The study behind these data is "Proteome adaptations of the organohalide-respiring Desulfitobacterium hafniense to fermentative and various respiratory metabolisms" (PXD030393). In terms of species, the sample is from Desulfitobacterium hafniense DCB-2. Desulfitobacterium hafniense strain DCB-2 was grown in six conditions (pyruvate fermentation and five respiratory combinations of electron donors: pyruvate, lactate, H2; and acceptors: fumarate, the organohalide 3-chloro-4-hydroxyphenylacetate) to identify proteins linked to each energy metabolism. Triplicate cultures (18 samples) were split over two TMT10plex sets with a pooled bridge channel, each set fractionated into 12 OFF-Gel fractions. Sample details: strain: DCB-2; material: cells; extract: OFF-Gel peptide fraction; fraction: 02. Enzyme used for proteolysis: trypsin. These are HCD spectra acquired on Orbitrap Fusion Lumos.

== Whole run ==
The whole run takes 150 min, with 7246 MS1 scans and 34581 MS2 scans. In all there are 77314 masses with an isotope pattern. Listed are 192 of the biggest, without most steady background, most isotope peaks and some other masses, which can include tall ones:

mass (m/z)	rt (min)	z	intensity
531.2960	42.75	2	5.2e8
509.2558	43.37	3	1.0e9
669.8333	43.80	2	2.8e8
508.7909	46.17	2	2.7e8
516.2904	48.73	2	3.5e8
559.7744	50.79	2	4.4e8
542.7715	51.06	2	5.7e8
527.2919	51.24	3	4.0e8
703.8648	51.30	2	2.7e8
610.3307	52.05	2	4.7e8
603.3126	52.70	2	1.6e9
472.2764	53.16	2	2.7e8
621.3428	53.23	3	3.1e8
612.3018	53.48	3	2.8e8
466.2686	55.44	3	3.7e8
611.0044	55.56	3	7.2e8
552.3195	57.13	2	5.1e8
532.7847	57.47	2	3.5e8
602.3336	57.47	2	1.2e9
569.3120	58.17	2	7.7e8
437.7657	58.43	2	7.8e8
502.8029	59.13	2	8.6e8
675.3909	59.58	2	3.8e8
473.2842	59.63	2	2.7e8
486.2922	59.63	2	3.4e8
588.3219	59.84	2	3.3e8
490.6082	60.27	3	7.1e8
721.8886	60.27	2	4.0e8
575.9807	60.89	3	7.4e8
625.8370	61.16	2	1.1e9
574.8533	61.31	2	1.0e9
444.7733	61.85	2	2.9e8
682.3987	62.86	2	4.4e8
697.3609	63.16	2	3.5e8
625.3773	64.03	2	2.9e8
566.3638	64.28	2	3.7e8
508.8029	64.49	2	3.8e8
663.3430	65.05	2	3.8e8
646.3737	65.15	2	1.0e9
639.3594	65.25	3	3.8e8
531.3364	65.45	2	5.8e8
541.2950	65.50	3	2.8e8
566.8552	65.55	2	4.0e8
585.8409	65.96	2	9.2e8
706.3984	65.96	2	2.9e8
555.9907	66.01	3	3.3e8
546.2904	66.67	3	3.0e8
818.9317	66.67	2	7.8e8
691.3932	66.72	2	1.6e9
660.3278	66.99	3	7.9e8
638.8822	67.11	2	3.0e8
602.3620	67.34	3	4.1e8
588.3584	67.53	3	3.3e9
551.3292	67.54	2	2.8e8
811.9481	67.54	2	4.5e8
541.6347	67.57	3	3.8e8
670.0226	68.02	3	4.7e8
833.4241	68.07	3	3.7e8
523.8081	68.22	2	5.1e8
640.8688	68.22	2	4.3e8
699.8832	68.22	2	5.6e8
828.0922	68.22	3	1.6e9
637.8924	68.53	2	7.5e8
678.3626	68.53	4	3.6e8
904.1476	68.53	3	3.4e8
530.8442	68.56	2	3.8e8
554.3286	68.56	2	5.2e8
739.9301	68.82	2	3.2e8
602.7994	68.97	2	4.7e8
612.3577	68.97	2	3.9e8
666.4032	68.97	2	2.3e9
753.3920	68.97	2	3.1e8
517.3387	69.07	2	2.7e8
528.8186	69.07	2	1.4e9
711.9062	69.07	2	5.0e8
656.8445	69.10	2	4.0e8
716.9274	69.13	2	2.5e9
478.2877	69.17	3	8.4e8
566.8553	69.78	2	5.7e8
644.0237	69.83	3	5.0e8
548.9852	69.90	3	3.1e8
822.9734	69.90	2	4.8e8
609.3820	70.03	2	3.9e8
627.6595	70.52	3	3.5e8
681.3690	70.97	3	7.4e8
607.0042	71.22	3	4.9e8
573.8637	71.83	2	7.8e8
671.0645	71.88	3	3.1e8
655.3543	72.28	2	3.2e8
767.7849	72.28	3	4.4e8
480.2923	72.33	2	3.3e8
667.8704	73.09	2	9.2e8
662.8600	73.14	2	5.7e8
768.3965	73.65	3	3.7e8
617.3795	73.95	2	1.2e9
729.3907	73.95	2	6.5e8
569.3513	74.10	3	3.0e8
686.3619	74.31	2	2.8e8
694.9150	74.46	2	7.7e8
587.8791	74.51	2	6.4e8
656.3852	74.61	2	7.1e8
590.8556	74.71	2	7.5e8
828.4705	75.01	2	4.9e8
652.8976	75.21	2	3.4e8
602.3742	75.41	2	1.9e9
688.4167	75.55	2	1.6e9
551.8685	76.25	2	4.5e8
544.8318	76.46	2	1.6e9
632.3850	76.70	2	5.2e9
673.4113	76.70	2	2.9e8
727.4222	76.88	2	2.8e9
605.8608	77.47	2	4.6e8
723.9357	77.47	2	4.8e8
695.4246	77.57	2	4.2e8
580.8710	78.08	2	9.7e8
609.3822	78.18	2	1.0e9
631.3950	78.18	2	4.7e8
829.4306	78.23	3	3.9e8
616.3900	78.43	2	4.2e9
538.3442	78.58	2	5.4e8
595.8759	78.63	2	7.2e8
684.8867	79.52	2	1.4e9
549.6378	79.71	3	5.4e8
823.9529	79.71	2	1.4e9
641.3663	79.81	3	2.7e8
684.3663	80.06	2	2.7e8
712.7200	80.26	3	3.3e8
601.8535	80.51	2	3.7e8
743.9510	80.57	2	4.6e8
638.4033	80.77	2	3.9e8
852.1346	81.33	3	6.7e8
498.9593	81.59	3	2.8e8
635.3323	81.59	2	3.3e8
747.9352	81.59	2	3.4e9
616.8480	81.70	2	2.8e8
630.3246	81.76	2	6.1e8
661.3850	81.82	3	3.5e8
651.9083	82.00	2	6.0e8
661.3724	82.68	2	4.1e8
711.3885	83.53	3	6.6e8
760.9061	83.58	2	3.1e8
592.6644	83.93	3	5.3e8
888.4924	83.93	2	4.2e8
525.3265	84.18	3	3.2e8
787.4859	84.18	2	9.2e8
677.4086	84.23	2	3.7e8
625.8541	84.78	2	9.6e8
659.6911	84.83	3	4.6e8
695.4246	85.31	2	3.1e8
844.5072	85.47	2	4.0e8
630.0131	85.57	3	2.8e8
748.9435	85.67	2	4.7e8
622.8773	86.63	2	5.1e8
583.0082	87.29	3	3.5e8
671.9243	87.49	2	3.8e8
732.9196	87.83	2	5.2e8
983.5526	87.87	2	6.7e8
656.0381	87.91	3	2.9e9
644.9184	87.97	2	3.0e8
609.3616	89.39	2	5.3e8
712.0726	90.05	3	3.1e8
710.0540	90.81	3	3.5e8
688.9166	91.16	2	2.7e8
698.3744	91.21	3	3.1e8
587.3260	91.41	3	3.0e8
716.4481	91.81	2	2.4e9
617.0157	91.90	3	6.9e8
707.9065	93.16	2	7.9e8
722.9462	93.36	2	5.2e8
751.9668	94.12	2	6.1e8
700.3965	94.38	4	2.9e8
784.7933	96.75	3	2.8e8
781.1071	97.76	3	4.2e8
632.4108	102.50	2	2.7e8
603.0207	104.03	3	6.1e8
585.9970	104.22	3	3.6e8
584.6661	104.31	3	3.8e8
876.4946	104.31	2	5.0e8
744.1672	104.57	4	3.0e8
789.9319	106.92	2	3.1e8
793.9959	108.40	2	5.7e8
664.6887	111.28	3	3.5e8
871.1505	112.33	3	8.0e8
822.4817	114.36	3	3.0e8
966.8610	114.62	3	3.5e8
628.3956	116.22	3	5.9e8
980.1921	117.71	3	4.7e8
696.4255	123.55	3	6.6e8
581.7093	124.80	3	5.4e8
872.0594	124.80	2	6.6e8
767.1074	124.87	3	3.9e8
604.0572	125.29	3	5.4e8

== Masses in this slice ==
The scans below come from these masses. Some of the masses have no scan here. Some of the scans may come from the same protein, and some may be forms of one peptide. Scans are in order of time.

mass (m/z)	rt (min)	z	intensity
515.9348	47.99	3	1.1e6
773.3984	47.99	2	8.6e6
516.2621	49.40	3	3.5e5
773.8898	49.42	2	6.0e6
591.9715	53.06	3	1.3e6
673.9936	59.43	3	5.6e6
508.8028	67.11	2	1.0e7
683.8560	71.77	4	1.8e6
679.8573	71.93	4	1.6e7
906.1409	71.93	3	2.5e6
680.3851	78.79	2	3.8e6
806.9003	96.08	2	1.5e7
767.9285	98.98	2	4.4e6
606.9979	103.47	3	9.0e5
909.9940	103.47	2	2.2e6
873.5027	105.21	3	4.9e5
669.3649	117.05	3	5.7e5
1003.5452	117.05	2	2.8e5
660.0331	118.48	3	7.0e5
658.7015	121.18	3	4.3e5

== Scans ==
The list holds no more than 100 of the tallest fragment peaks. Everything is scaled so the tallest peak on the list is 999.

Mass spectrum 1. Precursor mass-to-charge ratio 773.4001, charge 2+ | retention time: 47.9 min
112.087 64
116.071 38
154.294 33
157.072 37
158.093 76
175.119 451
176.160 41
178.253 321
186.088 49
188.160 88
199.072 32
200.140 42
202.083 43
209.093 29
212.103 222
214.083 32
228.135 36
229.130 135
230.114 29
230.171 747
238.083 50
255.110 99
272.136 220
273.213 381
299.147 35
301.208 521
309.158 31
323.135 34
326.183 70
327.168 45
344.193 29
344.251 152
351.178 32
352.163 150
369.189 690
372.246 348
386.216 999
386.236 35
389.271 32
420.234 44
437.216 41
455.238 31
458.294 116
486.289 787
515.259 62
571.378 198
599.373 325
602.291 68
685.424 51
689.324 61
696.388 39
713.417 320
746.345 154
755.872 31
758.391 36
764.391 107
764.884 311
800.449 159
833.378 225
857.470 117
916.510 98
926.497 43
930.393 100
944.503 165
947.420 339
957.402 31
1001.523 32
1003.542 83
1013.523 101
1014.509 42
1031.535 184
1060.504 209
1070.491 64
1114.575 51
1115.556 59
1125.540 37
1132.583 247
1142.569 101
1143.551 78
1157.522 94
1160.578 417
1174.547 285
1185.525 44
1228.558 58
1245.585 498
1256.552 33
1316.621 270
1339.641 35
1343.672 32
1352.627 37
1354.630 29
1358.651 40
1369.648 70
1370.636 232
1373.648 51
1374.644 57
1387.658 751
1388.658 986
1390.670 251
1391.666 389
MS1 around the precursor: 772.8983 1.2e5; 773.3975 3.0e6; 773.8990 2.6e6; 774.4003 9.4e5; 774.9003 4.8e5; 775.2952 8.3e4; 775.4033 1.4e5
Best candidate: [TMT6plex]-AANINSGSSEPNR
Match probability: 0.99
Explained peaks: 175.119 -> y1 | 386.216 -> y3 | 515.259 -> y4 | 602.291 -> y5 | 689.324 -> y6 | 746.345 -> y7 | 833.378 -> y8 | 947.420 -> y9 | 1060.504 -> y10 | 1174.547 -> y11 | 1245.585 -> y12 | 301.208 -> b1 | 372.246 -> b2 | 486.289 -> b3 | 599.373 -> b4 | 713.417 -> b5 | 800.449 -> b6 | 857.470 -> b7 | 944.503 -> b8 | 1031.535 -> b9 | 1160.578 -> b10 | 158.093 -> y1-17 | 272.136 -> y2-17 | 369.189 -> y3-17 | 930.393 -> y9-17 | 1157.522 -> y11-17 | 1228.558 -> y12-17 | 696.388 -> b5-17 | 926.497 -> b8-18 | 1013.523 -> b9-18 | 1014.509 -> b9-17 | 1142.569 -> b10-18 | 1143.551 -> b10-17 | 273.213 -> a1 | 344.251 -> a2 | 458.294 -> a3 | 571.378 -> a4 | 685.424 -> a5 | 916.510 -> a8 | 1003.542 -> a9 | 1132.583 -> a10 | 764.391 -> precursor-18^2 | 764.884 -> precursor-17^2 | 186.088 -> int. AN | 200.140 -> int. NI-28 | 202.083 -> int. NS | 212.103 -> int. PN | 228.135 -> int. NI | 112.087 -> immonium R-17 | 230.171 -> tag ion

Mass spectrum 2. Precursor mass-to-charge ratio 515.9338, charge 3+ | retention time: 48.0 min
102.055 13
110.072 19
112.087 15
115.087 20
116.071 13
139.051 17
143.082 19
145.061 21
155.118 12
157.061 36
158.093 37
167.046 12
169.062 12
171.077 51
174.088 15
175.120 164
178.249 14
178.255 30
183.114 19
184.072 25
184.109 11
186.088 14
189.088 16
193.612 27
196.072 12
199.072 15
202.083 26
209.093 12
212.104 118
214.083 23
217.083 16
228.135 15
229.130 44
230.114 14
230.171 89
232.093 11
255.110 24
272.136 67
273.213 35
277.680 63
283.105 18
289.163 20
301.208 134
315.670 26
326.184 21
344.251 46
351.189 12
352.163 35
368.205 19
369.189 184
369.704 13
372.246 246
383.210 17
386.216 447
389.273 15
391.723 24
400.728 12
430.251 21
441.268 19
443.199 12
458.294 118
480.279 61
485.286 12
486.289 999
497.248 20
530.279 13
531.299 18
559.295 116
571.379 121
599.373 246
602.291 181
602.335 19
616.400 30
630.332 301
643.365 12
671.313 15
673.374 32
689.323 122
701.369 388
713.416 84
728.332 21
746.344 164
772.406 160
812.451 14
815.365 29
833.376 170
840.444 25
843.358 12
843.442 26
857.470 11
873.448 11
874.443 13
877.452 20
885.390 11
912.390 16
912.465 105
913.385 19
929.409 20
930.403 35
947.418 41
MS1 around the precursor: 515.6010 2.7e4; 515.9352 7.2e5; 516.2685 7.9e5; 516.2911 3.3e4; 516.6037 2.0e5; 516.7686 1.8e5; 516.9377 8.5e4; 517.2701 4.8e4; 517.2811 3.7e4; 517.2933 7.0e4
The same neutral mass as scan 1, at another charge and at about the same time. Recurring here: that scan's b7, y1, y3, y5, y6, y7, y8 and y9.
Best candidate: [TMT6plex]-AANINSGSSEPNR
Match probability: 0.99
Explained peaks: 175.120 -> y1 | 289.163 -> y2 | 386.216 -> y3 | 193.612 -> y3^2 | 602.291 -> y5 | 689.323 -> y6 | 746.344 -> y7 | 833.376 -> y8 | 947.418 -> y9 | 301.208 -> b1 | 372.246 -> b2 | 486.289 -> b3 | 599.373 -> b4 | 713.416 -> b5 | 857.470 -> b7 | 158.093 -> y1-17 | 272.136 -> y2-17 | 368.205 -> y3-18 | 369.189 -> y3-17 | 497.248 -> y4-18 | 671.313 -> y6-18 | 728.332 -> y7-18 | 815.365 -> y8-18 | 929.409 -> y9-18 | 840.444 -> b7-17 | 273.213 -> a1 | 344.251 -> a2 | 458.294 -> a3 | 571.379 -> a4 | 145.061 -> int. SG | 174.088 -> int. NS-28 | 184.072 -> int. NS-18 | 184.109 -> int. PN-28 | 186.088 -> int. AN | 189.088 -> int. SE-28 | 199.072 -> int. SE-18 | 202.083 -> int. NS | 212.104 -> int. PN | 214.083 -> int. SGS-18 | 217.083 -> int. SE | 228.135 -> int. NI | 232.093 -> int. SGS | 102.055 -> immonium E | 112.087 -> immonium R-17 | 230.171 -> tag ion

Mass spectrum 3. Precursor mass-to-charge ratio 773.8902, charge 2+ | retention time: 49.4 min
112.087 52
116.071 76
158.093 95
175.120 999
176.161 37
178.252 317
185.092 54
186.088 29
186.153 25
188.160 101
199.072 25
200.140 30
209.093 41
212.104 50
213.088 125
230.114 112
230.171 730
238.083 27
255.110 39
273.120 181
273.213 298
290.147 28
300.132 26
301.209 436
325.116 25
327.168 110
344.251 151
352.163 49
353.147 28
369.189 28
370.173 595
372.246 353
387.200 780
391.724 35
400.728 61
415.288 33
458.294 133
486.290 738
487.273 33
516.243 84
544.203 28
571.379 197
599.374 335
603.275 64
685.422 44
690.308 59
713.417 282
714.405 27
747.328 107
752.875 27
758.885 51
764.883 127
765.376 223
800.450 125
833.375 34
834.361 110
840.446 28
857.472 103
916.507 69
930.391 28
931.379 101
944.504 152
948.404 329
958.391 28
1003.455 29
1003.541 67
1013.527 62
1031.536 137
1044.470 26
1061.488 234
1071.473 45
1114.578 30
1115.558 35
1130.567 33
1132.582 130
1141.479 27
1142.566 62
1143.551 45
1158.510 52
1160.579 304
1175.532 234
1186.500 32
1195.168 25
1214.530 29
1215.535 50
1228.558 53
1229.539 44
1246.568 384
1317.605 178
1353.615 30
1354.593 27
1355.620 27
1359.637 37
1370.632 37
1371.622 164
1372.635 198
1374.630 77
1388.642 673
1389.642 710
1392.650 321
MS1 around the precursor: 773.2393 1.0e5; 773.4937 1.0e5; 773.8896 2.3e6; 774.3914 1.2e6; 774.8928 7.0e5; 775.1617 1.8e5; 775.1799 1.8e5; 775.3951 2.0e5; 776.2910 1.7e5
Compared with scan 1, the neutral mass is about 0.98 Da heavier. The peaks in common include that scan's b4, b5, b6, b7, b8, b9, b10 and y1. Moved by the same mass: that scan's y3 to 387.200, y4 to 516.243, y5 to 603.275, y6 to 690.308, y7 to 747.328.
Best candidate: [TMT6plex]-AANINSGSSEPN[Deamidated]R
Match probability: 0.99
Explained peaks: 175.120 -> y1 | 290.147 -> y2 | 387.200 -> y3 | 516.243 -> y4 | 603.275 -> y5 | 690.308 -> y6 | 747.328 -> y7 | 834.361 -> y8 | 948.404 -> y9 | 1061.488 -> y10 | 1175.532 -> y11 | 1246.568 -> y12 | 301.209 -> b1 | 372.246 -> b2 | 486.290 -> b3 | 599.374 -> b4 | 713.417 -> b5 | 800.450 -> b6 | 857.472 -> b7 | 944.504 -> b8 | 1031.536 -> b9 | 1160.579 -> b10 | 158.093 -> y1-17 | 273.120 -> y2-17 | 369.189 -> y3-18 | 370.173 -> y3-17 | 930.391 -> y9-18 | 931.379 -> y9-17 | 1044.470 -> y10-17 | 1158.510 -> y11-17 | 1228.558 -> y12-18 | 1229.539 -> y12-17 | 840.446 -> b7-17 | 1013.527 -> b9-18 | 1142.566 -> b10-18 | 1143.551 -> b10-17 | 1355.620 -> b12-17 | 273.213 -> a1 | 344.251 -> a2 | 458.294 -> a3 | 571.379 -> a4 | 685.422 -> a5 | 916.507 -> a8 | 1003.541 -> a9 | 1132.582 -> a10 | 764.883 -> precursor-18^2 | 765.376 -> precursor-17^2 | 185.092 -> int. PN[Deamidated]-28 | 186.088 -> int. AN | 213.088 -> int. PN[Deamidated] | 112.087 -> immonium R-17 | 230.171 -> tag ion

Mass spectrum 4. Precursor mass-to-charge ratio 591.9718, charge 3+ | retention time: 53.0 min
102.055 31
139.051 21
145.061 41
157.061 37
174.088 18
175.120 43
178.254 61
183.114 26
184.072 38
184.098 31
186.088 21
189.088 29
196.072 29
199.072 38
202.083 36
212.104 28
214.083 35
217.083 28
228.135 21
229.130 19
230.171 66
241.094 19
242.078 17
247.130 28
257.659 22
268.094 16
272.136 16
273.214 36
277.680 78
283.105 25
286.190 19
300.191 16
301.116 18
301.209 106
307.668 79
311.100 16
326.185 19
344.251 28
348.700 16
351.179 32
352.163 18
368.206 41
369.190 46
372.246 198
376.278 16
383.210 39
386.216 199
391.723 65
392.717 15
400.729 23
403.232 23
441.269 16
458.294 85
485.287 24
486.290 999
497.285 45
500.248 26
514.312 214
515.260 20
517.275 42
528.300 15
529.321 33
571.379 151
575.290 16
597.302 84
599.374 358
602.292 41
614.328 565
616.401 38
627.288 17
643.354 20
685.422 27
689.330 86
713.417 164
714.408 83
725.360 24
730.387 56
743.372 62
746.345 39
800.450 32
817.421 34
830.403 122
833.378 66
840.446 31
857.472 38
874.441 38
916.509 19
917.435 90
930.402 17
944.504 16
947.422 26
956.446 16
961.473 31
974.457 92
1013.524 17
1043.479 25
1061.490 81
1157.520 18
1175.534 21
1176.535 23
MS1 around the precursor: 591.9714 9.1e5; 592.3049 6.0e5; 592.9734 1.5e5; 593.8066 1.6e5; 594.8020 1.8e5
Best candidate: [TMT6plex]-K[Succinyl]AANINSGSSEPNR
Match probability: 0.40
Close rivals: something unlisted [0.60]
Explained peaks: 175.120 -> y1 | 386.216 -> y3 | 515.260 -> y4 | 602.292 -> y5 | 689.330 -> y6 | 746.345 -> y7 | 833.378 -> y8 | 947.422 -> y9 | 529.321 -> b2 | 714.408 -> b4 | 743.372 -> b12^2 | 272.136 -> y2-17 | 368.206 -> y3-18 | 369.190 -> y3-17 | 930.402 -> y9-17 | 1043.479 -> y10-17 | 1157.520 -> y11-17 | 348.700 -> b4-18^2 | 102.055 -> immonium E | 230.171 -> tag ion

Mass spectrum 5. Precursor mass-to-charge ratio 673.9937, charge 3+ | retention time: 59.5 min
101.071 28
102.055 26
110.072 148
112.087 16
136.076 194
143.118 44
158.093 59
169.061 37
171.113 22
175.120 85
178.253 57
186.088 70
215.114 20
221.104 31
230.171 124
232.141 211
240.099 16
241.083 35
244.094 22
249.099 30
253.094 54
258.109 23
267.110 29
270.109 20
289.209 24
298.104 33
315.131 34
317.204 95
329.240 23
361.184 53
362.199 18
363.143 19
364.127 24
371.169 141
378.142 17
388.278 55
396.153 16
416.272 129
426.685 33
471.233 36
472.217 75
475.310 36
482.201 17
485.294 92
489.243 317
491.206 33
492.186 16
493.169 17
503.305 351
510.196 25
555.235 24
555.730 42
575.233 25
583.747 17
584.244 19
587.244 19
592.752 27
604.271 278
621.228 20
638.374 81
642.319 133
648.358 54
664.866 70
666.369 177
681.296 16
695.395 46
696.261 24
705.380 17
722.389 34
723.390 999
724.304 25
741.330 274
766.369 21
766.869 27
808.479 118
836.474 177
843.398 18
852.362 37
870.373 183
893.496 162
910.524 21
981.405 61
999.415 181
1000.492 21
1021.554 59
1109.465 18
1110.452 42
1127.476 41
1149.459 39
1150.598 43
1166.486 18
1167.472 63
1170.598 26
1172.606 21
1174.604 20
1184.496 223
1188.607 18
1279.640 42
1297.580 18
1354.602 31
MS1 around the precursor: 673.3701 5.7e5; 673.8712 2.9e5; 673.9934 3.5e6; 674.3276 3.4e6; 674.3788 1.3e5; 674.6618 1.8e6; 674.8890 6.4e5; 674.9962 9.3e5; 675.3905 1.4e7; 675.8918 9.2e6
Best candidate: [TMT6plex]-SVSYGIGQEEHDQEGR
Match probability: 0.99
Explained peaks: 175.120 -> y1 | 232.141 -> y2 | 361.184 -> y3 | 489.243 -> y4 | 604.271 -> y5 | 741.330 -> y6 | 371.169 -> y6^2 | 870.373 -> y7 | 999.415 -> y8 | 1127.476 -> y9 | 1184.496 -> y10 | 592.752 -> y10^2 | 1297.580 -> y11 | 1354.602 -> y12 | 317.204 -> b1 | 416.272 -> b2 | 503.305 -> b3 | 666.369 -> b4 | 723.390 -> b5 | 836.474 -> b6 | 893.496 -> b7 | 1021.554 -> b8 | 1150.598 -> b9 | 1279.640 -> b10 | 766.369 -> b12^2 | 158.093 -> y1-17 | 215.114 -> y2-17 | 471.233 -> y4-18 | 472.217 -> y4-17 | 587.244 -> y5-17 | 724.304 -> y6-17 | 852.362 -> y7-18 | 426.685 -> y7-18^2 | 981.405 -> y8-18 | 491.206 -> y8-18^2 | 1109.465 -> y9-18 | 1110.452 -> y9-17 | 555.235 -> y9-18^2 | 555.730 -> y9-17^2 | 1166.486 -> y10-18 | 1167.472 -> y10-17 | 583.747 -> y10-18^2 | 584.244 -> y10-17^2 | 485.294 -> b3-18 | 648.358 -> b4-18 | 705.380 -> b5-18 | 289.209 -> a1 | 388.278 -> a2 | 475.310 -> a3 | 638.374 -> a4 | 695.395 -> a5 | 808.479 -> a6 | 143.118 -> int. GI-28 | 171.113 -> int. GI | 186.088 -> int. GQ | 240.099 -> int. QE-18 | 244.094 -> int. DQ | 249.099 -> int. EH-18 | 253.094 -> int. HD | 258.109 -> int. QE | 267.110 -> int. EH | 315.131 -> int. GQE | 378.142 -> int. EEH-18 | 396.153 -> int. EEH | 510.196 -> int. EHDQ | 101.071 -> immonium Q | 102.055 -> immonium E | 110.072 -> immonium H | 112.087 -> immonium R-17 | 136.076 -> immonium Y | 230.171 -> tag ion | 766.869 -> b12^2+i

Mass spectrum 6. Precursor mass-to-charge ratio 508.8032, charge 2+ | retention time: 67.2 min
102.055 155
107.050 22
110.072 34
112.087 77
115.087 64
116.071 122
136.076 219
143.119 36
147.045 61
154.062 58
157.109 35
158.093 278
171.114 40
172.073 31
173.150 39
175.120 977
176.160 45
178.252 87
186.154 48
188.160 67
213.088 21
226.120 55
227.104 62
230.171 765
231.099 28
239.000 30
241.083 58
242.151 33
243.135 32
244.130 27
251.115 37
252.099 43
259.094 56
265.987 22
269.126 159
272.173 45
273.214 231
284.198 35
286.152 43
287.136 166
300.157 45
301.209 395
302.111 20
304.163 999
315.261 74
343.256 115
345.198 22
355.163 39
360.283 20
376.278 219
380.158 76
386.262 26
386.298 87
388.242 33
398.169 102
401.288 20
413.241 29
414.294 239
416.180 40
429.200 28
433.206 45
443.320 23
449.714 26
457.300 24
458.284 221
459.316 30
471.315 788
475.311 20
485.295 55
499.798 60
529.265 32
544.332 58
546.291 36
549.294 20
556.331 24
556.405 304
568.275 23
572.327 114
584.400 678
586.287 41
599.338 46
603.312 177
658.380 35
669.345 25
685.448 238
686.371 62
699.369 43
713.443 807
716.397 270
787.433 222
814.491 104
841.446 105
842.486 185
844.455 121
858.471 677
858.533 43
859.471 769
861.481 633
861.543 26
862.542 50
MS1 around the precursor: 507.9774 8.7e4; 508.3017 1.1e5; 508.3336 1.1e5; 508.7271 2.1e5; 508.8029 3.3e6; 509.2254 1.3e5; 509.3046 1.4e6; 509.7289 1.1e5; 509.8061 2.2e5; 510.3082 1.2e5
Best candidate: [TMT6plex]-ALGLEER
Match probability: 0.99
Explained peaks: 175.120 -> y1 | 304.163 -> y2 | 433.206 -> y3 | 546.291 -> y4 | 603.312 -> y5 | 716.397 -> y6 | 301.209 -> b1 | 414.294 -> b2 | 471.315 -> b3 | 584.400 -> b4 | 713.443 -> b5 | 842.486 -> b6 | 157.109 -> y1-18 | 158.093 -> y1-17 | 286.152 -> y2-18 | 287.136 -> y2-17 | 416.180 -> y3-17 | 529.265 -> y4-17 | 586.287 -> y5-17 | 699.369 -> y6-17 | 273.214 -> a1 | 386.298 -> a2 | 443.320 -> a3 | 556.405 -> a4 | 685.448 -> a5 | 814.491 -> a6 | 499.798 -> precursor-18^2 | 143.119 -> int. LG-28 | 171.114 -> int. LG | 231.099 -> int. EE-28 | 241.083 -> int. EE-18 | 243.135 -> int. LE | 259.094 -> int. EE | 284.198 -> int. LGL | 300.157 -> int. GLE | 413.241 -> int. LGLE | 429.200 -> int. GLEE | 102.055 -> immonium E | 112.087 -> immonium R-17 | 230.171 -> tag ion

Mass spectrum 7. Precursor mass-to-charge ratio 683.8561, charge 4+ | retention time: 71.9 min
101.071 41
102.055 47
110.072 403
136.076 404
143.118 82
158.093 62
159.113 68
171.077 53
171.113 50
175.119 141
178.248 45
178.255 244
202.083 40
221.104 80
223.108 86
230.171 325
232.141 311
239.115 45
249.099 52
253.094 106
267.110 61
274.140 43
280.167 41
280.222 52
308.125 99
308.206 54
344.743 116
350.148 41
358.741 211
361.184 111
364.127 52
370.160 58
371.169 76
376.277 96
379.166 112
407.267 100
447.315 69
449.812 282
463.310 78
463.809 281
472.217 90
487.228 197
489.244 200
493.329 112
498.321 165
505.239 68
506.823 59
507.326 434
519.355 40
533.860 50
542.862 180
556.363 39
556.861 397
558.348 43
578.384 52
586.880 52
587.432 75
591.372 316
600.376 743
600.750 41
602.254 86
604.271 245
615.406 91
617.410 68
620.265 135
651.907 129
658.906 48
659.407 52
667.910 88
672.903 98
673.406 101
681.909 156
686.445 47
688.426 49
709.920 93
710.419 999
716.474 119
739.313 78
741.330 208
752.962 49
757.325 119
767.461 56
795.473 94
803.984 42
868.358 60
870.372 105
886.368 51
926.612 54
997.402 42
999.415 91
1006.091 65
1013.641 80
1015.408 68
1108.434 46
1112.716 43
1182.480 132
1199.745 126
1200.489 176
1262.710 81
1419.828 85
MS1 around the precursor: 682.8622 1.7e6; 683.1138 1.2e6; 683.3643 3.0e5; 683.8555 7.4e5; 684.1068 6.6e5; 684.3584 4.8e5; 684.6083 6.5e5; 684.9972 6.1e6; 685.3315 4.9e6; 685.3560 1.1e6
Compared with scan 5, this peptide measures about 712.44 Da heavier. The peaks in common include scan 5's y1, y2, y3, y4 and y5.
Best candidate: [TMT6plex]-K[TMT6plex]EPLSVSYGIGQEEH[Oxidation]DQEGR
Match probability: 0.70
Close rivals: something unlisted [0.30]
Explained peaks: 175.119 -> y1 | 232.141 -> y2 | 361.184 -> y3 | 489.244 -> y4 | 604.271 -> y5 | 757.325 -> y6 | 379.166 -> y6^2 | 886.368 -> y7 | 1015.408 -> y8 | 1200.489 -> y10 | 600.750 -> y10^2 | 587.432 -> b1 | 716.474 -> b2 | 358.741 -> b2^2 | 407.267 -> b3^2 | 926.612 -> b4 | 463.809 -> b4^2 | 1013.641 -> b5 | 507.326 -> b5^2 | 1112.716 -> b6 | 556.861 -> b6^2 | 1199.745 -> b7 | 600.376 -> b7^2 | 681.909 -> b8^2 | 1419.828 -> b9 | 710.419 -> b9^2 | 795.473 -> b11^2 | 158.093 -> y1-17 | 472.217 -> y4-17 | 739.313 -> y6-18 | 370.160 -> y6-18^2 | 868.358 -> y7-18 | 997.402 -> y8-18 | 1182.480 -> y10-18 | 498.321 -> b5-18^2 | 591.372 -> b7-18^2 | 672.903 -> b8-18^2 | 143.118 -> int. GI-28 | 171.113 -> int. GI | 274.140 -> int. SVS | 308.125 -> int. SYG | 101.071 -> immonium Q | 102.055 -> immonium E | 110.072 -> immonium H | 136.076 -> immonium Y | 230.171 -> tag ion | 673.406 -> b8-18^2+i

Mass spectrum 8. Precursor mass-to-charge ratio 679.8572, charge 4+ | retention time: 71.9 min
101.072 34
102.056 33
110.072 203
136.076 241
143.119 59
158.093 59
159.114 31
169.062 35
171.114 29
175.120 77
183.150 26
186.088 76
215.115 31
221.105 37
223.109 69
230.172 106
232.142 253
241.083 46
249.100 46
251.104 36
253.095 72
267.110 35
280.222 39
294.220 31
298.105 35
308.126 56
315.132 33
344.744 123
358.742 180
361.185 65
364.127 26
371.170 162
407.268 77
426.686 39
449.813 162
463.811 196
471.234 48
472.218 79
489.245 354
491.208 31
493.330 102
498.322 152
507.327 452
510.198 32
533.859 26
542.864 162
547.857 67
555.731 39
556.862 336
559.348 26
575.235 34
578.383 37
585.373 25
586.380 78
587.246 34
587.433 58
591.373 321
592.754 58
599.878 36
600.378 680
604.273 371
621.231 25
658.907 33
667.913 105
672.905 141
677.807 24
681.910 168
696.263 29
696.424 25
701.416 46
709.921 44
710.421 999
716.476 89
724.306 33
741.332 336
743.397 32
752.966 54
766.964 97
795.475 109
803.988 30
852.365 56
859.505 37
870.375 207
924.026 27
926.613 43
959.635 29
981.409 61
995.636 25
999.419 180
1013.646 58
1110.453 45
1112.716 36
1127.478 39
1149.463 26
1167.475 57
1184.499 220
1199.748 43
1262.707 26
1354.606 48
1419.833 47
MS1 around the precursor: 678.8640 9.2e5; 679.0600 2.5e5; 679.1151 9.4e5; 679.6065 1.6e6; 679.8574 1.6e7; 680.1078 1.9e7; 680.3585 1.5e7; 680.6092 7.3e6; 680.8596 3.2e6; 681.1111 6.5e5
Compared with scan 5, this peptide measures about 696.44 Da heavier. Recurring here: that scan's y6, y6^2, y7, y8, y9, y10, y10^2 and y12. Moved by the same mass: scan 5's b1 to 1013.646 (b5 here), b2 to 1112.716 (b6 here), b3 to 1199.748 (b7 here), b5 to 1419.833 (b9 here).
Best candidate: [TMT6plex]-K[TMT6plex]EPLSVSYGIGQEEHDQEGR
Match probability: 0.99
Explained peaks: 175.120 -> y1 | 232.142 -> y2 | 361.185 -> y3 | 489.245 -> y4 | 604.273 -> y5 | 741.332 -> y6 | 371.170 -> y6^2 | 870.375 -> y7 | 999.419 -> y8 | 1127.478 -> y9 | 1184.499 -> y10 | 592.754 -> y10^2 | 1354.606 -> y12 | 677.807 -> y12^2 | 587.433 -> b1 | 294.220 -> b1^2 | 716.476 -> b2 | 358.742 -> b2^2 | 407.268 -> b3^2 | 926.613 -> b4 | 463.811 -> b4^2 | 1013.646 -> b5 | 507.327 -> b5^2 | 1112.716 -> b6 | 556.862 -> b6^2 | 1199.748 -> b7 | 600.378 -> b7^2 | 681.910 -> b8^2 | 1419.833 -> b9 | 710.421 -> b9^2 | 766.964 -> b10^2 | 795.475 -> b11^2 | 859.505 -> b12^2 | 924.026 -> b13^2 | 743.397 -> b16^3 | 158.093 -> y1-17 | 215.115 -> y2-17 | 471.234 -> y4-18 | 472.218 -> y4-17 | 587.246 -> y5-17 | 724.306 -> y6-17 | 852.365 -> y7-18 | 426.686 -> y7-18^2 | 981.409 -> y8-18 | 491.208 -> y8-18^2 | 1110.453 -> y9-17 | 555.731 -> y9-17^2 | 1167.475 -> y10-17 | 995.636 -> b5-18 | 498.322 -> b5-18^2 | 547.857 -> b6-18^2 | 591.373 -> b7-18^2 | 672.905 -> b8-18^2 | 701.416 -> b9-18^2 | 143.119 -> int. GI-28 | 171.114 -> int. GI | 186.088 -> int. GQ | 223.109 -> int. SY-28 | 249.100 -> int. EH-18 | 251.104 -> int. SY | 253.095 -> int. HD | 267.110 -> int. EH | 308.126 -> int. SYG | 315.132 -> int. GQE | 510.198 -> int. EHDQ | 101.072 -> immonium Q | 102.056 -> immonium E | 110.072 -> immonium H | 136.076 -> immonium Y | 230.172 -> tag ion

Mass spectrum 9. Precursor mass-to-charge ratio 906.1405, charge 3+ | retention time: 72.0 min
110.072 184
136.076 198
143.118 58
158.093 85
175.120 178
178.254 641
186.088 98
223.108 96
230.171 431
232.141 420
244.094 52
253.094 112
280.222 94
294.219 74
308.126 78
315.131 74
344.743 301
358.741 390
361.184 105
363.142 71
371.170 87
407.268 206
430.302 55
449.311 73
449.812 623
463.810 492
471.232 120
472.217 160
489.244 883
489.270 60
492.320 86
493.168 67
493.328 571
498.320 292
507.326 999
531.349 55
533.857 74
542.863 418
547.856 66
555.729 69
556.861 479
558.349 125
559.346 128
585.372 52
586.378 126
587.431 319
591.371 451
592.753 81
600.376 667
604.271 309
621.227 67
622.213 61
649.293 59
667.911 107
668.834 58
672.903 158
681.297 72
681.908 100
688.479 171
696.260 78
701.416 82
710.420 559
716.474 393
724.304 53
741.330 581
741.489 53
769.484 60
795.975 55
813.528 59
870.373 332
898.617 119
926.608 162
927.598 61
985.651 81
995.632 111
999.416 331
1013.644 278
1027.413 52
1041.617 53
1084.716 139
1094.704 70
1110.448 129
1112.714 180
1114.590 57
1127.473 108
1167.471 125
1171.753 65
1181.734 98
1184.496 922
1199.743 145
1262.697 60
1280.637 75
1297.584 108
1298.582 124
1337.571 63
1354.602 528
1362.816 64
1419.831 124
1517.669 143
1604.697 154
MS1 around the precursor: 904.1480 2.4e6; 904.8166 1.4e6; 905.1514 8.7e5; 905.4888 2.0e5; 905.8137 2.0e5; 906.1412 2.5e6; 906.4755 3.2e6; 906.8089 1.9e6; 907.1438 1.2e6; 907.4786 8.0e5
The same neutral mass as scan 8, at another charge and at about the same time. Recurring here: scan 8's y6, y6^2, y7, y8, y9, y10, y10^2 and y12.
Best candidate: [TMT6plex]-K[TMT6plex]EPLSVSYGIGQEEHDQEGR
Match probability: 0.99
Explained peaks: 175.120 -> y1 | 232.141 -> y2 | 361.184 -> y3 | 489.244 -> y4 | 604.271 -> y5 | 741.330 -> y6 | 371.170 -> y6^2 | 870.373 -> y7 | 999.416 -> y8 | 1127.473 -> y9 | 1184.496 -> y10 | 592.753 -> y10^2 | 1297.584 -> y11 | 649.293 -> y11^2 | 1354.602 -> y12 | 1517.669 -> y13 | 1604.697 -> y14 | 587.431 -> b1 | 294.219 -> b1^2 | 716.474 -> b2 | 358.741 -> b2^2 | 813.528 -> b3 | 407.268 -> b3^2 | 926.608 -> b4 | 463.810 -> b4^2 | 1013.644 -> b5 | 507.326 -> b5^2 | 1112.714 -> b6 | 556.861 -> b6^2 | 1199.743 -> b7 | 600.376 -> b7^2 | 1362.816 -> b8 | 681.908 -> b8^2 | 1419.831 -> b9 | 710.420 -> b9^2 | 1114.590 -> b16^2 | 158.093 -> y1-17 | 471.232 -> y4-18 | 472.217 -> y4-17 | 724.304 -> y6-17 | 1110.448 -> y9-17 | 555.729 -> y9-17^2 | 1167.471 -> y10-17 | 1337.571 -> y12-17 | 995.632 -> b5-18 | 498.320 -> b5-18^2 | 1094.704 -> b6-18 | 547.856 -> b6-18^2 | 1181.734 -> b7-18 | 591.371 -> b7-18^2 | 672.903 -> b8-18^2 | 701.416 -> b9-18^2 | 688.479 -> a2 | 898.617 -> a4 | 985.651 -> a5 | 1084.716 -> a6 | 1171.753 -> a7 | 186.088 -> int. GQ | 244.094 -> int. DQ | 253.094 -> int. HD | 308.126 -> int. SYG | 315.131 -> int. GQE | 110.072 -> immonium H | 136.076 -> immonium Y | 230.171 -> tag ion | 1298.582 -> y11+i

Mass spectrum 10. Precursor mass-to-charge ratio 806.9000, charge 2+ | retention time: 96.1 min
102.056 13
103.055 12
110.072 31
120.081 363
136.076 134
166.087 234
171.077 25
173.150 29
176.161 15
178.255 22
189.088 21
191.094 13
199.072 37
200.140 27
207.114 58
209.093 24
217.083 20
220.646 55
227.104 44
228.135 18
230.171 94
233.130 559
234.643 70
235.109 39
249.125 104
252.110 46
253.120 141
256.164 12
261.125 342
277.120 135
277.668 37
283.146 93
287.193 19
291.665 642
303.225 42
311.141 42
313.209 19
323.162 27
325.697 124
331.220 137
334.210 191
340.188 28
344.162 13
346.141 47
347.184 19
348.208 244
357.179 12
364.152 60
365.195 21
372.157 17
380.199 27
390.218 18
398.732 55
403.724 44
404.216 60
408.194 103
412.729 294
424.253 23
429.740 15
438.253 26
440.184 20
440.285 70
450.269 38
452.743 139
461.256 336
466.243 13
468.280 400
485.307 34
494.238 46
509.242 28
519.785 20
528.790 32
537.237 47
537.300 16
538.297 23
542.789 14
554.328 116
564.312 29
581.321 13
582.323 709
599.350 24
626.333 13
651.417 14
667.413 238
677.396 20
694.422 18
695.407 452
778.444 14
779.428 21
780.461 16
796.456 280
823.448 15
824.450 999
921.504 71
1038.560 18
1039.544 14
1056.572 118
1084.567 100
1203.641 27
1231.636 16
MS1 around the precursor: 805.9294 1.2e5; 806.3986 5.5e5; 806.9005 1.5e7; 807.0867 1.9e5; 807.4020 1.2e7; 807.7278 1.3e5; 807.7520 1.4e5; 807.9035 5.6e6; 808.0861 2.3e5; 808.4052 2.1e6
Best candidate: [TMT6plex]-THNLEPYFESF
Match probability: 0.99
Explained peaks: 166.087 -> y1 | 253.120 -> y2 | 331.220 -> b1 | 468.280 -> b2 | 582.323 -> b3 | 695.407 -> b4 | 824.450 -> b5 | 412.729 -> b5^2 | 921.504 -> b6 | 461.256 -> b6^2 | 1084.567 -> b7 | 542.789 -> b7^2 | 1231.636 -> b8 | 235.109 -> y2-18 | 364.152 -> y3-18 | 450.269 -> b2-18 | 564.312 -> b3-18 | 677.396 -> b4-18 | 403.724 -> b5-18^2 | 404.216 -> b5-17^2 | 452.743 -> b6-17^2 | 303.225 -> a1 | 440.285 -> a2 | 554.328 -> a3 | 667.413 -> a4 | 796.456 -> a5 | 1056.572 -> a7 | 1203.641 -> a8 | 189.088 -> int. ES-28 | 199.072 -> int. ES-18 | 200.140 -> int. NL-28 | 209.093 -> int. EP-18 | 217.083 -> int. ES | 227.104 -> int. EP | 228.135 -> int. NL | 233.130 -> int. PY-28 | 249.125 -> int. FE-28 | 252.110 -> int. HN | 261.125 -> int. PY | 277.120 -> int. FE | 283.146 -> int. YF-28 | 311.141 -> int. YF | 340.188 -> int. LEP | 357.179 -> int. NLE | 365.195 -> int. HNL | 408.194 -> int. PYF | 440.184 -> int. YFE | 494.238 -> int. HNLE | 537.237 -> int. EPYF | 102.056 -> immonium E | 110.072 -> immonium H | 120.081 -> immonium F | 136.076 -> immonium Y | 230.171 -> tag ion

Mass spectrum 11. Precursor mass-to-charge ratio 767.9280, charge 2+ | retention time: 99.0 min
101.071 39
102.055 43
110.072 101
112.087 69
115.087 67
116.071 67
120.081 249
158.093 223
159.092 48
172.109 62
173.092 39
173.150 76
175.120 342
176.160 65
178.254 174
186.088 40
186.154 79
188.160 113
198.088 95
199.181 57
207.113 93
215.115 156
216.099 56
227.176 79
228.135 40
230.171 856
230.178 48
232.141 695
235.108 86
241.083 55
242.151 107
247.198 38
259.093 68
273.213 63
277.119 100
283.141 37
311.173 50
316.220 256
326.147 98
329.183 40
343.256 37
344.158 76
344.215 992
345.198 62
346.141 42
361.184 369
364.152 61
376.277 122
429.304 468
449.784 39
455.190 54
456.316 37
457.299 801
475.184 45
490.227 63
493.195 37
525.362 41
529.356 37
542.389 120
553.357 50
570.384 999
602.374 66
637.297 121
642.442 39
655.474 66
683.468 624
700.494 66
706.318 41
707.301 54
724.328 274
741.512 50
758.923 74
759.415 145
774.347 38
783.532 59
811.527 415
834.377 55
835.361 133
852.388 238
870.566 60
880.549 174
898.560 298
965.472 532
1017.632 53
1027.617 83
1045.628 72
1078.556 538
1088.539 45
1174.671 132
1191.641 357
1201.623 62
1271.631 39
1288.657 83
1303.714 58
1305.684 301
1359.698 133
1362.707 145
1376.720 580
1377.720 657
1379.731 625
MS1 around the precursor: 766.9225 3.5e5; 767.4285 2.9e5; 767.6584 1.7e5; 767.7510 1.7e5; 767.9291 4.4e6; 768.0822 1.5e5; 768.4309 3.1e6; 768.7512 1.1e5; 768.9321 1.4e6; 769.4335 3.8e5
Best candidate: [TMT6plex]-NLLLQSFEEGR
Match probability: 0.99
Explained peaks: 175.120 -> y1 | 232.141 -> y2 | 361.184 -> y3 | 490.227 -> y4 | 637.297 -> y5 | 724.328 -> y6 | 852.388 -> y7 | 965.472 -> y8 | 1078.556 -> y9 | 1191.641 -> y10 | 344.215 -> b1 | 457.299 -> b2 | 570.384 -> b3 | 683.468 -> b4 | 811.527 -> b5 | 898.560 -> b6 | 1045.628 -> b7 | 1174.671 -> b8 | 1303.714 -> b9 | 158.093 -> y1-17 | 215.115 -> y2-17 | 344.158 -> y3-17 | 706.318 -> y6-18 | 707.301 -> y6-17 | 834.377 -> y7-18 | 835.361 -> y7-17 | 553.357 -> b3-17 | 880.549 -> b6-18 | 1027.617 -> b7-18 | 316.220 -> a1 | 429.304 -> a2 | 542.389 -> a3 | 655.474 -> a4 | 783.532 -> a5 | 870.566 -> a6 | 1017.632 -> a7 | 758.923 -> precursor-18^2 | 759.415 -> precursor-17^2 | 198.088 -> int. QS-18 | 199.181 -> int. LL-28 | 207.113 -> int. SF-28 | 216.099 -> int. QS | 227.176 -> int. LL | 235.108 -> int. SF | 241.083 -> int. EE-18 | 242.151 -> int. LQ | 259.093 -> int. EE | 277.119 -> int. FE | 311.173 -> int. LQS-18 | 329.183 -> int. LQS | 346.141 -> int. SFE-18 | 364.152 -> int. SFE | 493.195 -> int. SFEE | 101.071 -> immonium Q | 102.055 -> immonium E | 112.087 -> immonium R-17 | 120.081 -> immonium F | 230.171 -> tag ion

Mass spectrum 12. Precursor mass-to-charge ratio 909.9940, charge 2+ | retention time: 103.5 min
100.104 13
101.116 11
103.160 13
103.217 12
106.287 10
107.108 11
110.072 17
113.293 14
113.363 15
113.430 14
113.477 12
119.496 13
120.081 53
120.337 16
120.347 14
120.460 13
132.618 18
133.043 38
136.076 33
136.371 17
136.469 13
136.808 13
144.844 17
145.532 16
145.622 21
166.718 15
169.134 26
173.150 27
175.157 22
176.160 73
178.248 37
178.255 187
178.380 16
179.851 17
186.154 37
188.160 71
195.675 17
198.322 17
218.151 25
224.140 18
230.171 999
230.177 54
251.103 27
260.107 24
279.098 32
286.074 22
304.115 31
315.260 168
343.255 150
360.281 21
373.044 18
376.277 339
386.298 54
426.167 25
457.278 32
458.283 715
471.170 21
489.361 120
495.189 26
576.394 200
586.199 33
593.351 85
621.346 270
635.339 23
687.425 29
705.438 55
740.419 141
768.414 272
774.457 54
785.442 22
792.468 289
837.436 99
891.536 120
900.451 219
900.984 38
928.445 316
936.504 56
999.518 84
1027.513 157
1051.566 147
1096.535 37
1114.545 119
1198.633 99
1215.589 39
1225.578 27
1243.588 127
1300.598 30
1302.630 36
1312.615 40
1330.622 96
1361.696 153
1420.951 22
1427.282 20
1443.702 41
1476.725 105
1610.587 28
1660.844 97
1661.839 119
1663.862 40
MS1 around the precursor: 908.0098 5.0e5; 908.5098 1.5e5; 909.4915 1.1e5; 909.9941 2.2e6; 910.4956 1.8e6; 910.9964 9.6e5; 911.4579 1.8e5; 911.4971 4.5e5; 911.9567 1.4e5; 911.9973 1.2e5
Best candidate: [TMT6plex]-IDYFC[Carbamidomethyl]VSESLK[TMT6plex]
Match probability: 0.99
Explained peaks: 376.277 -> y1 | 489.361 -> y2 | 576.394 -> y3 | 705.438 -> y4 | 792.468 -> y5 | 891.536 -> y6 | 1051.566 -> y7 | 1198.633 -> y8 | 1361.696 -> y9 | 1476.725 -> y10 | 343.255 -> b1 | 458.283 -> b2 | 621.346 -> b3 | 768.414 -> b4 | 928.445 -> b5 | 1027.513 -> b6 | 1114.545 -> b7 | 1243.588 -> b8 | 1330.622 -> b9 | 1443.702 -> b10 | 687.425 -> y4-18 | 774.457 -> y5-18 | 1096.535 -> b7-18 | 1225.578 -> b8-18 | 1312.615 -> b9-18 | 315.260 -> a1 | 593.351 -> a3 | 740.419 -> a4 | 900.451 -> a5 | 999.518 -> a6 | 1215.589 -> a8 | 1302.630 -> a9 | 900.984 -> precursor-18^2 | 251.103 -> int. DY-28 | 260.107 -> int. C[Carbamidomethyl]V | 279.098 -> int. DY | 304.115 -> int. SES | 426.167 -> int. DYF | 471.170 -> int. YFC[Carbamidomethyl] | 586.199 -> int. DYFC[Carbamidomethyl] | 120.081 -> immonium F | 133.043 -> immonium C(cam) | 136.076 -> immonium Y | 230.171 -> tag ion

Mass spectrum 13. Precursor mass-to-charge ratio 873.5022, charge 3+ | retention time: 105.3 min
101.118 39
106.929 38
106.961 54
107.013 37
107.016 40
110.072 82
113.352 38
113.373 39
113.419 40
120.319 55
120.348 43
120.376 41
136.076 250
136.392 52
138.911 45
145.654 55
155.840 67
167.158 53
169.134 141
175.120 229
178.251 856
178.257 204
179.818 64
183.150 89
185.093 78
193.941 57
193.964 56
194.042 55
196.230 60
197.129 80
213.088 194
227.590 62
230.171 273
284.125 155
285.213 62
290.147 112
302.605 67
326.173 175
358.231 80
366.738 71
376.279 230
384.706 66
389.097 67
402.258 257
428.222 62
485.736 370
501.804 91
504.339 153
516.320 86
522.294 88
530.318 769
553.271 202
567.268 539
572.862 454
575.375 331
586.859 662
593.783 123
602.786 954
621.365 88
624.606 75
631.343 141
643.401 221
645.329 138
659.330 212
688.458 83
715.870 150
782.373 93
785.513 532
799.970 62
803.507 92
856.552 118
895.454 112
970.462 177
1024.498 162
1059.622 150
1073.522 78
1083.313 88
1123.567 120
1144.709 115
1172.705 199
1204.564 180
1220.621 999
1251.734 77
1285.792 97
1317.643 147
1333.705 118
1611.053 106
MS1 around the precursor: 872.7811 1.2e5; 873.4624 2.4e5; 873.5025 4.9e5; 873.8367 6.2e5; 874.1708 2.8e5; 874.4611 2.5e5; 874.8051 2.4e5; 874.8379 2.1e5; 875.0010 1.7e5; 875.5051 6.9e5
Best candidate: [TMT6plex]-TK[TMT6plex]DQAGLIIPVEITVYEDR
Match probability: 0.99
Explained peaks: 175.120 -> y1 | 290.147 -> y2 | 782.373 -> y6 | 895.454 -> y7 | 1024.498 -> y8 | 1123.567 -> y9 | 1220.621 -> y10 | 1333.705 -> y11 | 803.507 -> b3 | 402.258 -> b3^2 | 501.804 -> b5^2 | 1059.622 -> b6 | 530.318 -> b6^2 | 1172.705 -> b7 | 586.859 -> b7^2 | 1285.792 -> b8 | 643.401 -> b8^2 | 1144.709 -> a7 | 326.173 -> int. PVE | 136.076 -> immonium Y | 230.171 -> tag ion

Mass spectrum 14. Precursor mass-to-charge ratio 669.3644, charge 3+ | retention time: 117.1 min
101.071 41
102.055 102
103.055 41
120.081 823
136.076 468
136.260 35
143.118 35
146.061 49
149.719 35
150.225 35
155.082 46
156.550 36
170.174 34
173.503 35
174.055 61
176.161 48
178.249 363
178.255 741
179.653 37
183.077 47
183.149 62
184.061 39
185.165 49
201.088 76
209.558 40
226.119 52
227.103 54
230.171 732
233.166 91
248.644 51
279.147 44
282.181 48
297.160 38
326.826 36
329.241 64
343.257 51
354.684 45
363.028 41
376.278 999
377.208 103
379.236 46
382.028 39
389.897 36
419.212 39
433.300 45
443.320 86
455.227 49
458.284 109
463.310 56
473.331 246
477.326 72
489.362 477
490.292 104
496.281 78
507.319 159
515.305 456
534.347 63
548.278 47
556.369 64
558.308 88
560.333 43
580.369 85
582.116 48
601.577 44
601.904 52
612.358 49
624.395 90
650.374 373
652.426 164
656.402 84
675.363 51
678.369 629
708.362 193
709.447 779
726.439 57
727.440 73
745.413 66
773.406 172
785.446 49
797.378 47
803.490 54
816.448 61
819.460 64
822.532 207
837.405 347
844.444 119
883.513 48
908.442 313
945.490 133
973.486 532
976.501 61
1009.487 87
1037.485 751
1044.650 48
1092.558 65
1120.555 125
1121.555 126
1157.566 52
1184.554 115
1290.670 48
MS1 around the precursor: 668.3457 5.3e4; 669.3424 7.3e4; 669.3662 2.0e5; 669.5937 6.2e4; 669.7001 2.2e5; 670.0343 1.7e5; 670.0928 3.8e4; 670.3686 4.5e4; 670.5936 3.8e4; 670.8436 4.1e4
Best candidate: [TMT6plex]-M[Oxidation]IW[Dioxidation]EAEFLGYLK[TMT6plex]
Match probability: 0.90
Explained peaks: 376.278 -> y1 | 489.362 -> y2 | 652.426 -> y3 | 709.447 -> y4 | 822.532 -> y5 | 377.208 -> b1 | 490.292 -> b2 | 708.362 -> b3 | 837.405 -> b4 | 908.442 -> b5 | 1037.485 -> b6 | 1184.554 -> b7 | 773.406 -> b4-64 | 844.444 -> b5-64 | 973.486 -> b6-64 | 1120.555 -> b7-64 | 1290.670 -> b9-64 | 1009.487 -> a6 | 102.055 -> immonium E | 120.081 -> immonium F | 136.076 -> immonium Y | 230.171 -> tag ion | 1121.555 -> b7-64+i

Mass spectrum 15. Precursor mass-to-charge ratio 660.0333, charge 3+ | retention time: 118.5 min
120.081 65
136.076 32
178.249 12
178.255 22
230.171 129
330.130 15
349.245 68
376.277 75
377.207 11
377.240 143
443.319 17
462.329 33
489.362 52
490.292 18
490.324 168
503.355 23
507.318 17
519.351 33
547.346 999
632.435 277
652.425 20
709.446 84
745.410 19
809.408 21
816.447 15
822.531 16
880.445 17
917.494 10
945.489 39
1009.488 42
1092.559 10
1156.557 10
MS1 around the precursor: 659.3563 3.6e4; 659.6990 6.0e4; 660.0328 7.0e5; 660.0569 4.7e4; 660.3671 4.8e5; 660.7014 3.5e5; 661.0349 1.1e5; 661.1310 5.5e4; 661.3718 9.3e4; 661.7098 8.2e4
Relative to scan 14, the neutral mass is about 27.99 Da lighter. Shared peaks include that scan's b1, b2, y1, y2, y3, y4 and y5. Shifted by that mass: that scan's b4 to 809.408, b5 to 880.445, b6 to 1009.488, b7 to 1156.557.
Best candidate: [TMT6plex]-M[Oxidation]IW[Trp->Kynurenin]EAEFLGYLK[TMT6plex]
Match probability: 0.90
Explained peaks: 376.277 -> y1 | 489.362 -> y2 | 652.425 -> y3 | 709.446 -> y4 | 822.531 -> y5 | 377.207 -> b1 | 490.292 -> b2 | 809.408 -> b4 | 880.445 -> b5 | 1009.488 -> b6 | 1156.557 -> b7 | 745.410 -> b4-64 | 816.447 -> b5-64 | 945.489 -> b6-64 | 1092.559 -> b7-64 | 120.081 -> immonium F | 136.076 -> immonium Y | 230.171 -> tag ion

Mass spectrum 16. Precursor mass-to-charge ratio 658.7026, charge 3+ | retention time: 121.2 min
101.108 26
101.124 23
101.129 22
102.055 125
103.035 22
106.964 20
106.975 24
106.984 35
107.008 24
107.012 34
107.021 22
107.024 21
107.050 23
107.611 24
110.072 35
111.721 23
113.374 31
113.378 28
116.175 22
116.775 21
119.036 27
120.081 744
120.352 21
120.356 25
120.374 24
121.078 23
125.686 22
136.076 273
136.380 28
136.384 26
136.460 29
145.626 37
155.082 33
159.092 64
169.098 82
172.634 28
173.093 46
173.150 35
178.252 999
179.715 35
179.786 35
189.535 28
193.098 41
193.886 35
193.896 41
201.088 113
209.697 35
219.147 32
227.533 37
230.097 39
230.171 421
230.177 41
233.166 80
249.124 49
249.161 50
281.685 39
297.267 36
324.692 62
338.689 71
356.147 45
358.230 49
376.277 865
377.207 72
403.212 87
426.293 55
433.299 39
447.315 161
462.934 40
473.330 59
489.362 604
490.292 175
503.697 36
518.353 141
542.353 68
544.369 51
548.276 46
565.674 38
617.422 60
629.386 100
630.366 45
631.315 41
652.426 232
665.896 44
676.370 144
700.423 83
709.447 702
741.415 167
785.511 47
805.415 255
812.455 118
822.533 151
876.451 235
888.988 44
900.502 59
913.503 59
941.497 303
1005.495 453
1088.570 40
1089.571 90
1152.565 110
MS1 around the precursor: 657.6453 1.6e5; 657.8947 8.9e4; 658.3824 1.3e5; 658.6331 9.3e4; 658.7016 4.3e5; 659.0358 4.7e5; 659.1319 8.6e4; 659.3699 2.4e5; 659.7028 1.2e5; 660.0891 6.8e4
Against scan 15, this peptide measures about 3.99 Da lighter. Recurring here: that scan's b1, b2, y1, y2, y3, y4 and y5. Shifted by that mass: scan 15's b4 to 805.415, b5 to 876.451, b6 to 1005.495, b7 to 1152.565.
Best candidate: [TMT6plex]-M[Oxidation]IWEAEFLGYLK[TMT6plex]
Match probability: 0.99
Explained peaks: 376.277 -> y1 | 489.362 -> y2 | 652.426 -> y3 | 709.447 -> y4 | 822.533 -> y5 | 377.207 -> b1 | 490.292 -> b2 | 676.370 -> b3 | 805.415 -> b4 | 876.451 -> b5 | 1005.495 -> b6 | 1152.565 -> b7 | 426.293 -> b2-64 | 741.415 -> b4-64 | 812.455 -> b5-64 | 941.497 -> b6-64 | 1088.570 -> b7-64 | 173.093 -> int. EA-28 | 201.088 -> int. EA | 102.055 -> immonium E | 120.081 -> immonium F | 136.076 -> immonium Y | 159.092 -> immonium W | 230.171 -> tag ion

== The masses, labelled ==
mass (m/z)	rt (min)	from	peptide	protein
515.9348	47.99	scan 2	[TMT6plex]-AANINSGSSEPNR	rplK
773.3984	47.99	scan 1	[TMT6plex]-AANINSGSSEPNR	rplK
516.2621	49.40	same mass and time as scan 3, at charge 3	[TMT6plex]-AANINSGSSEPN[Deamidated]R	rplK
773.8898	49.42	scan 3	[TMT6plex]-AANINSGSSEPN[Deamidated]R	rplK
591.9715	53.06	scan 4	[TMT6plex]-K[Succinyl]AANINSGSSEPNR (only a guess)	rplK, if the peptide is right
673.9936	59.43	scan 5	[TMT6plex]-SVSYGIGQEEHDQEGR	Exodeoxyribonuclease III Xth (B8FWT9)
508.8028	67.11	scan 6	[TMT6plex]-ALGLEER	DUF917 domain-containing protein (B8FSM4)
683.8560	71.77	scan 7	[TMT6plex]-K[TMT6plex]EPLSVSYGIGQEEH[Oxidation]DQEGR (uncertain)	Exodeoxyribonuclease III Xth (B8FWT9), if the peptide is right
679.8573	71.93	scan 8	[TMT6plex]-K[TMT6plex]EPLSVSYGIGQEEHDQEGR	Exodeoxyribonuclease III Xth (B8FWT9)
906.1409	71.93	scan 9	[TMT6plex]-K[TMT6plex]EPLSVSYGIGQEEHDQEGR	Exodeoxyribonuclease III Xth (B8FWT9)
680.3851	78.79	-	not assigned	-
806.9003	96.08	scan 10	[TMT6plex]-THNLEPYFESF	KRT1 of Homo sapiens (or a close relative), a contaminant
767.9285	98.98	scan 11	[TMT6plex]-NLLLQSFEEGR	DUF917 domain-containing protein (B8FSM4)
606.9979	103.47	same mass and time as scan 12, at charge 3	[TMT6plex]-IDYFC[Carbamidomethyl]VSESLK[TMT6plex]	Exodeoxyribonuclease III Xth (B8FWT9)
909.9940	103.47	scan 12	[TMT6plex]-IDYFC[Carbamidomethyl]VSESLK[TMT6plex]	Exodeoxyribonuclease III Xth (B8FWT9)
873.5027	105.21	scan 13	[TMT6plex]-TK[TMT6plex]DQAGLIIPVEITVYEDR	rplK
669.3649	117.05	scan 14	[TMT6plex]-M[Oxidation]IW[Dioxidation]EAEFLGYLK[TMT6plex]	Exodeoxyribonuclease III Xth (B8FWT9)
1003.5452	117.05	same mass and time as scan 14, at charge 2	[TMT6plex]-M[Oxidation]IW[Dioxidation]EAEFLGYLK[TMT6plex]	Exodeoxyribonuclease III Xth (B8FWT9)
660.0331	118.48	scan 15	[TMT6plex]-M[Oxidation]IW[Trp->Kynurenin]EAEFLGYLK[TMT6plex]	Exodeoxyribonuclease III Xth (B8FWT9)
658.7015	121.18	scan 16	[TMT6plex]-M[Oxidation]IWEAEFLGYLK[TMT6plex]	Exodeoxyribonuclease III Xth (B8FWT9)

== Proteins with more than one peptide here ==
- Scans 1, 2, 3 and 13: 2 peptides of Large ribosomal subunit protein uL11 (rplK, B8G1V0). These scans cover residues 46-64 and 82-94 of its 142 residues. Scan 4 may belong here too.
- Scans 5, 8, 9, 12, 14, 15 and 16: 4 peptides of Exodeoxyribonuclease III Xth (Dhaf_4586, B8FWT9). These scans cover residues 71-90, 120-131 and 215-225 of its 250 residues. Scan 7 may belong here too.
- Scans 6 and 11: 2 peptides of DUF917 domain-containing protein (Dhaf_2201, B8FSM4). These scans cover residues 33-43 and 81-87 of its 372 residues.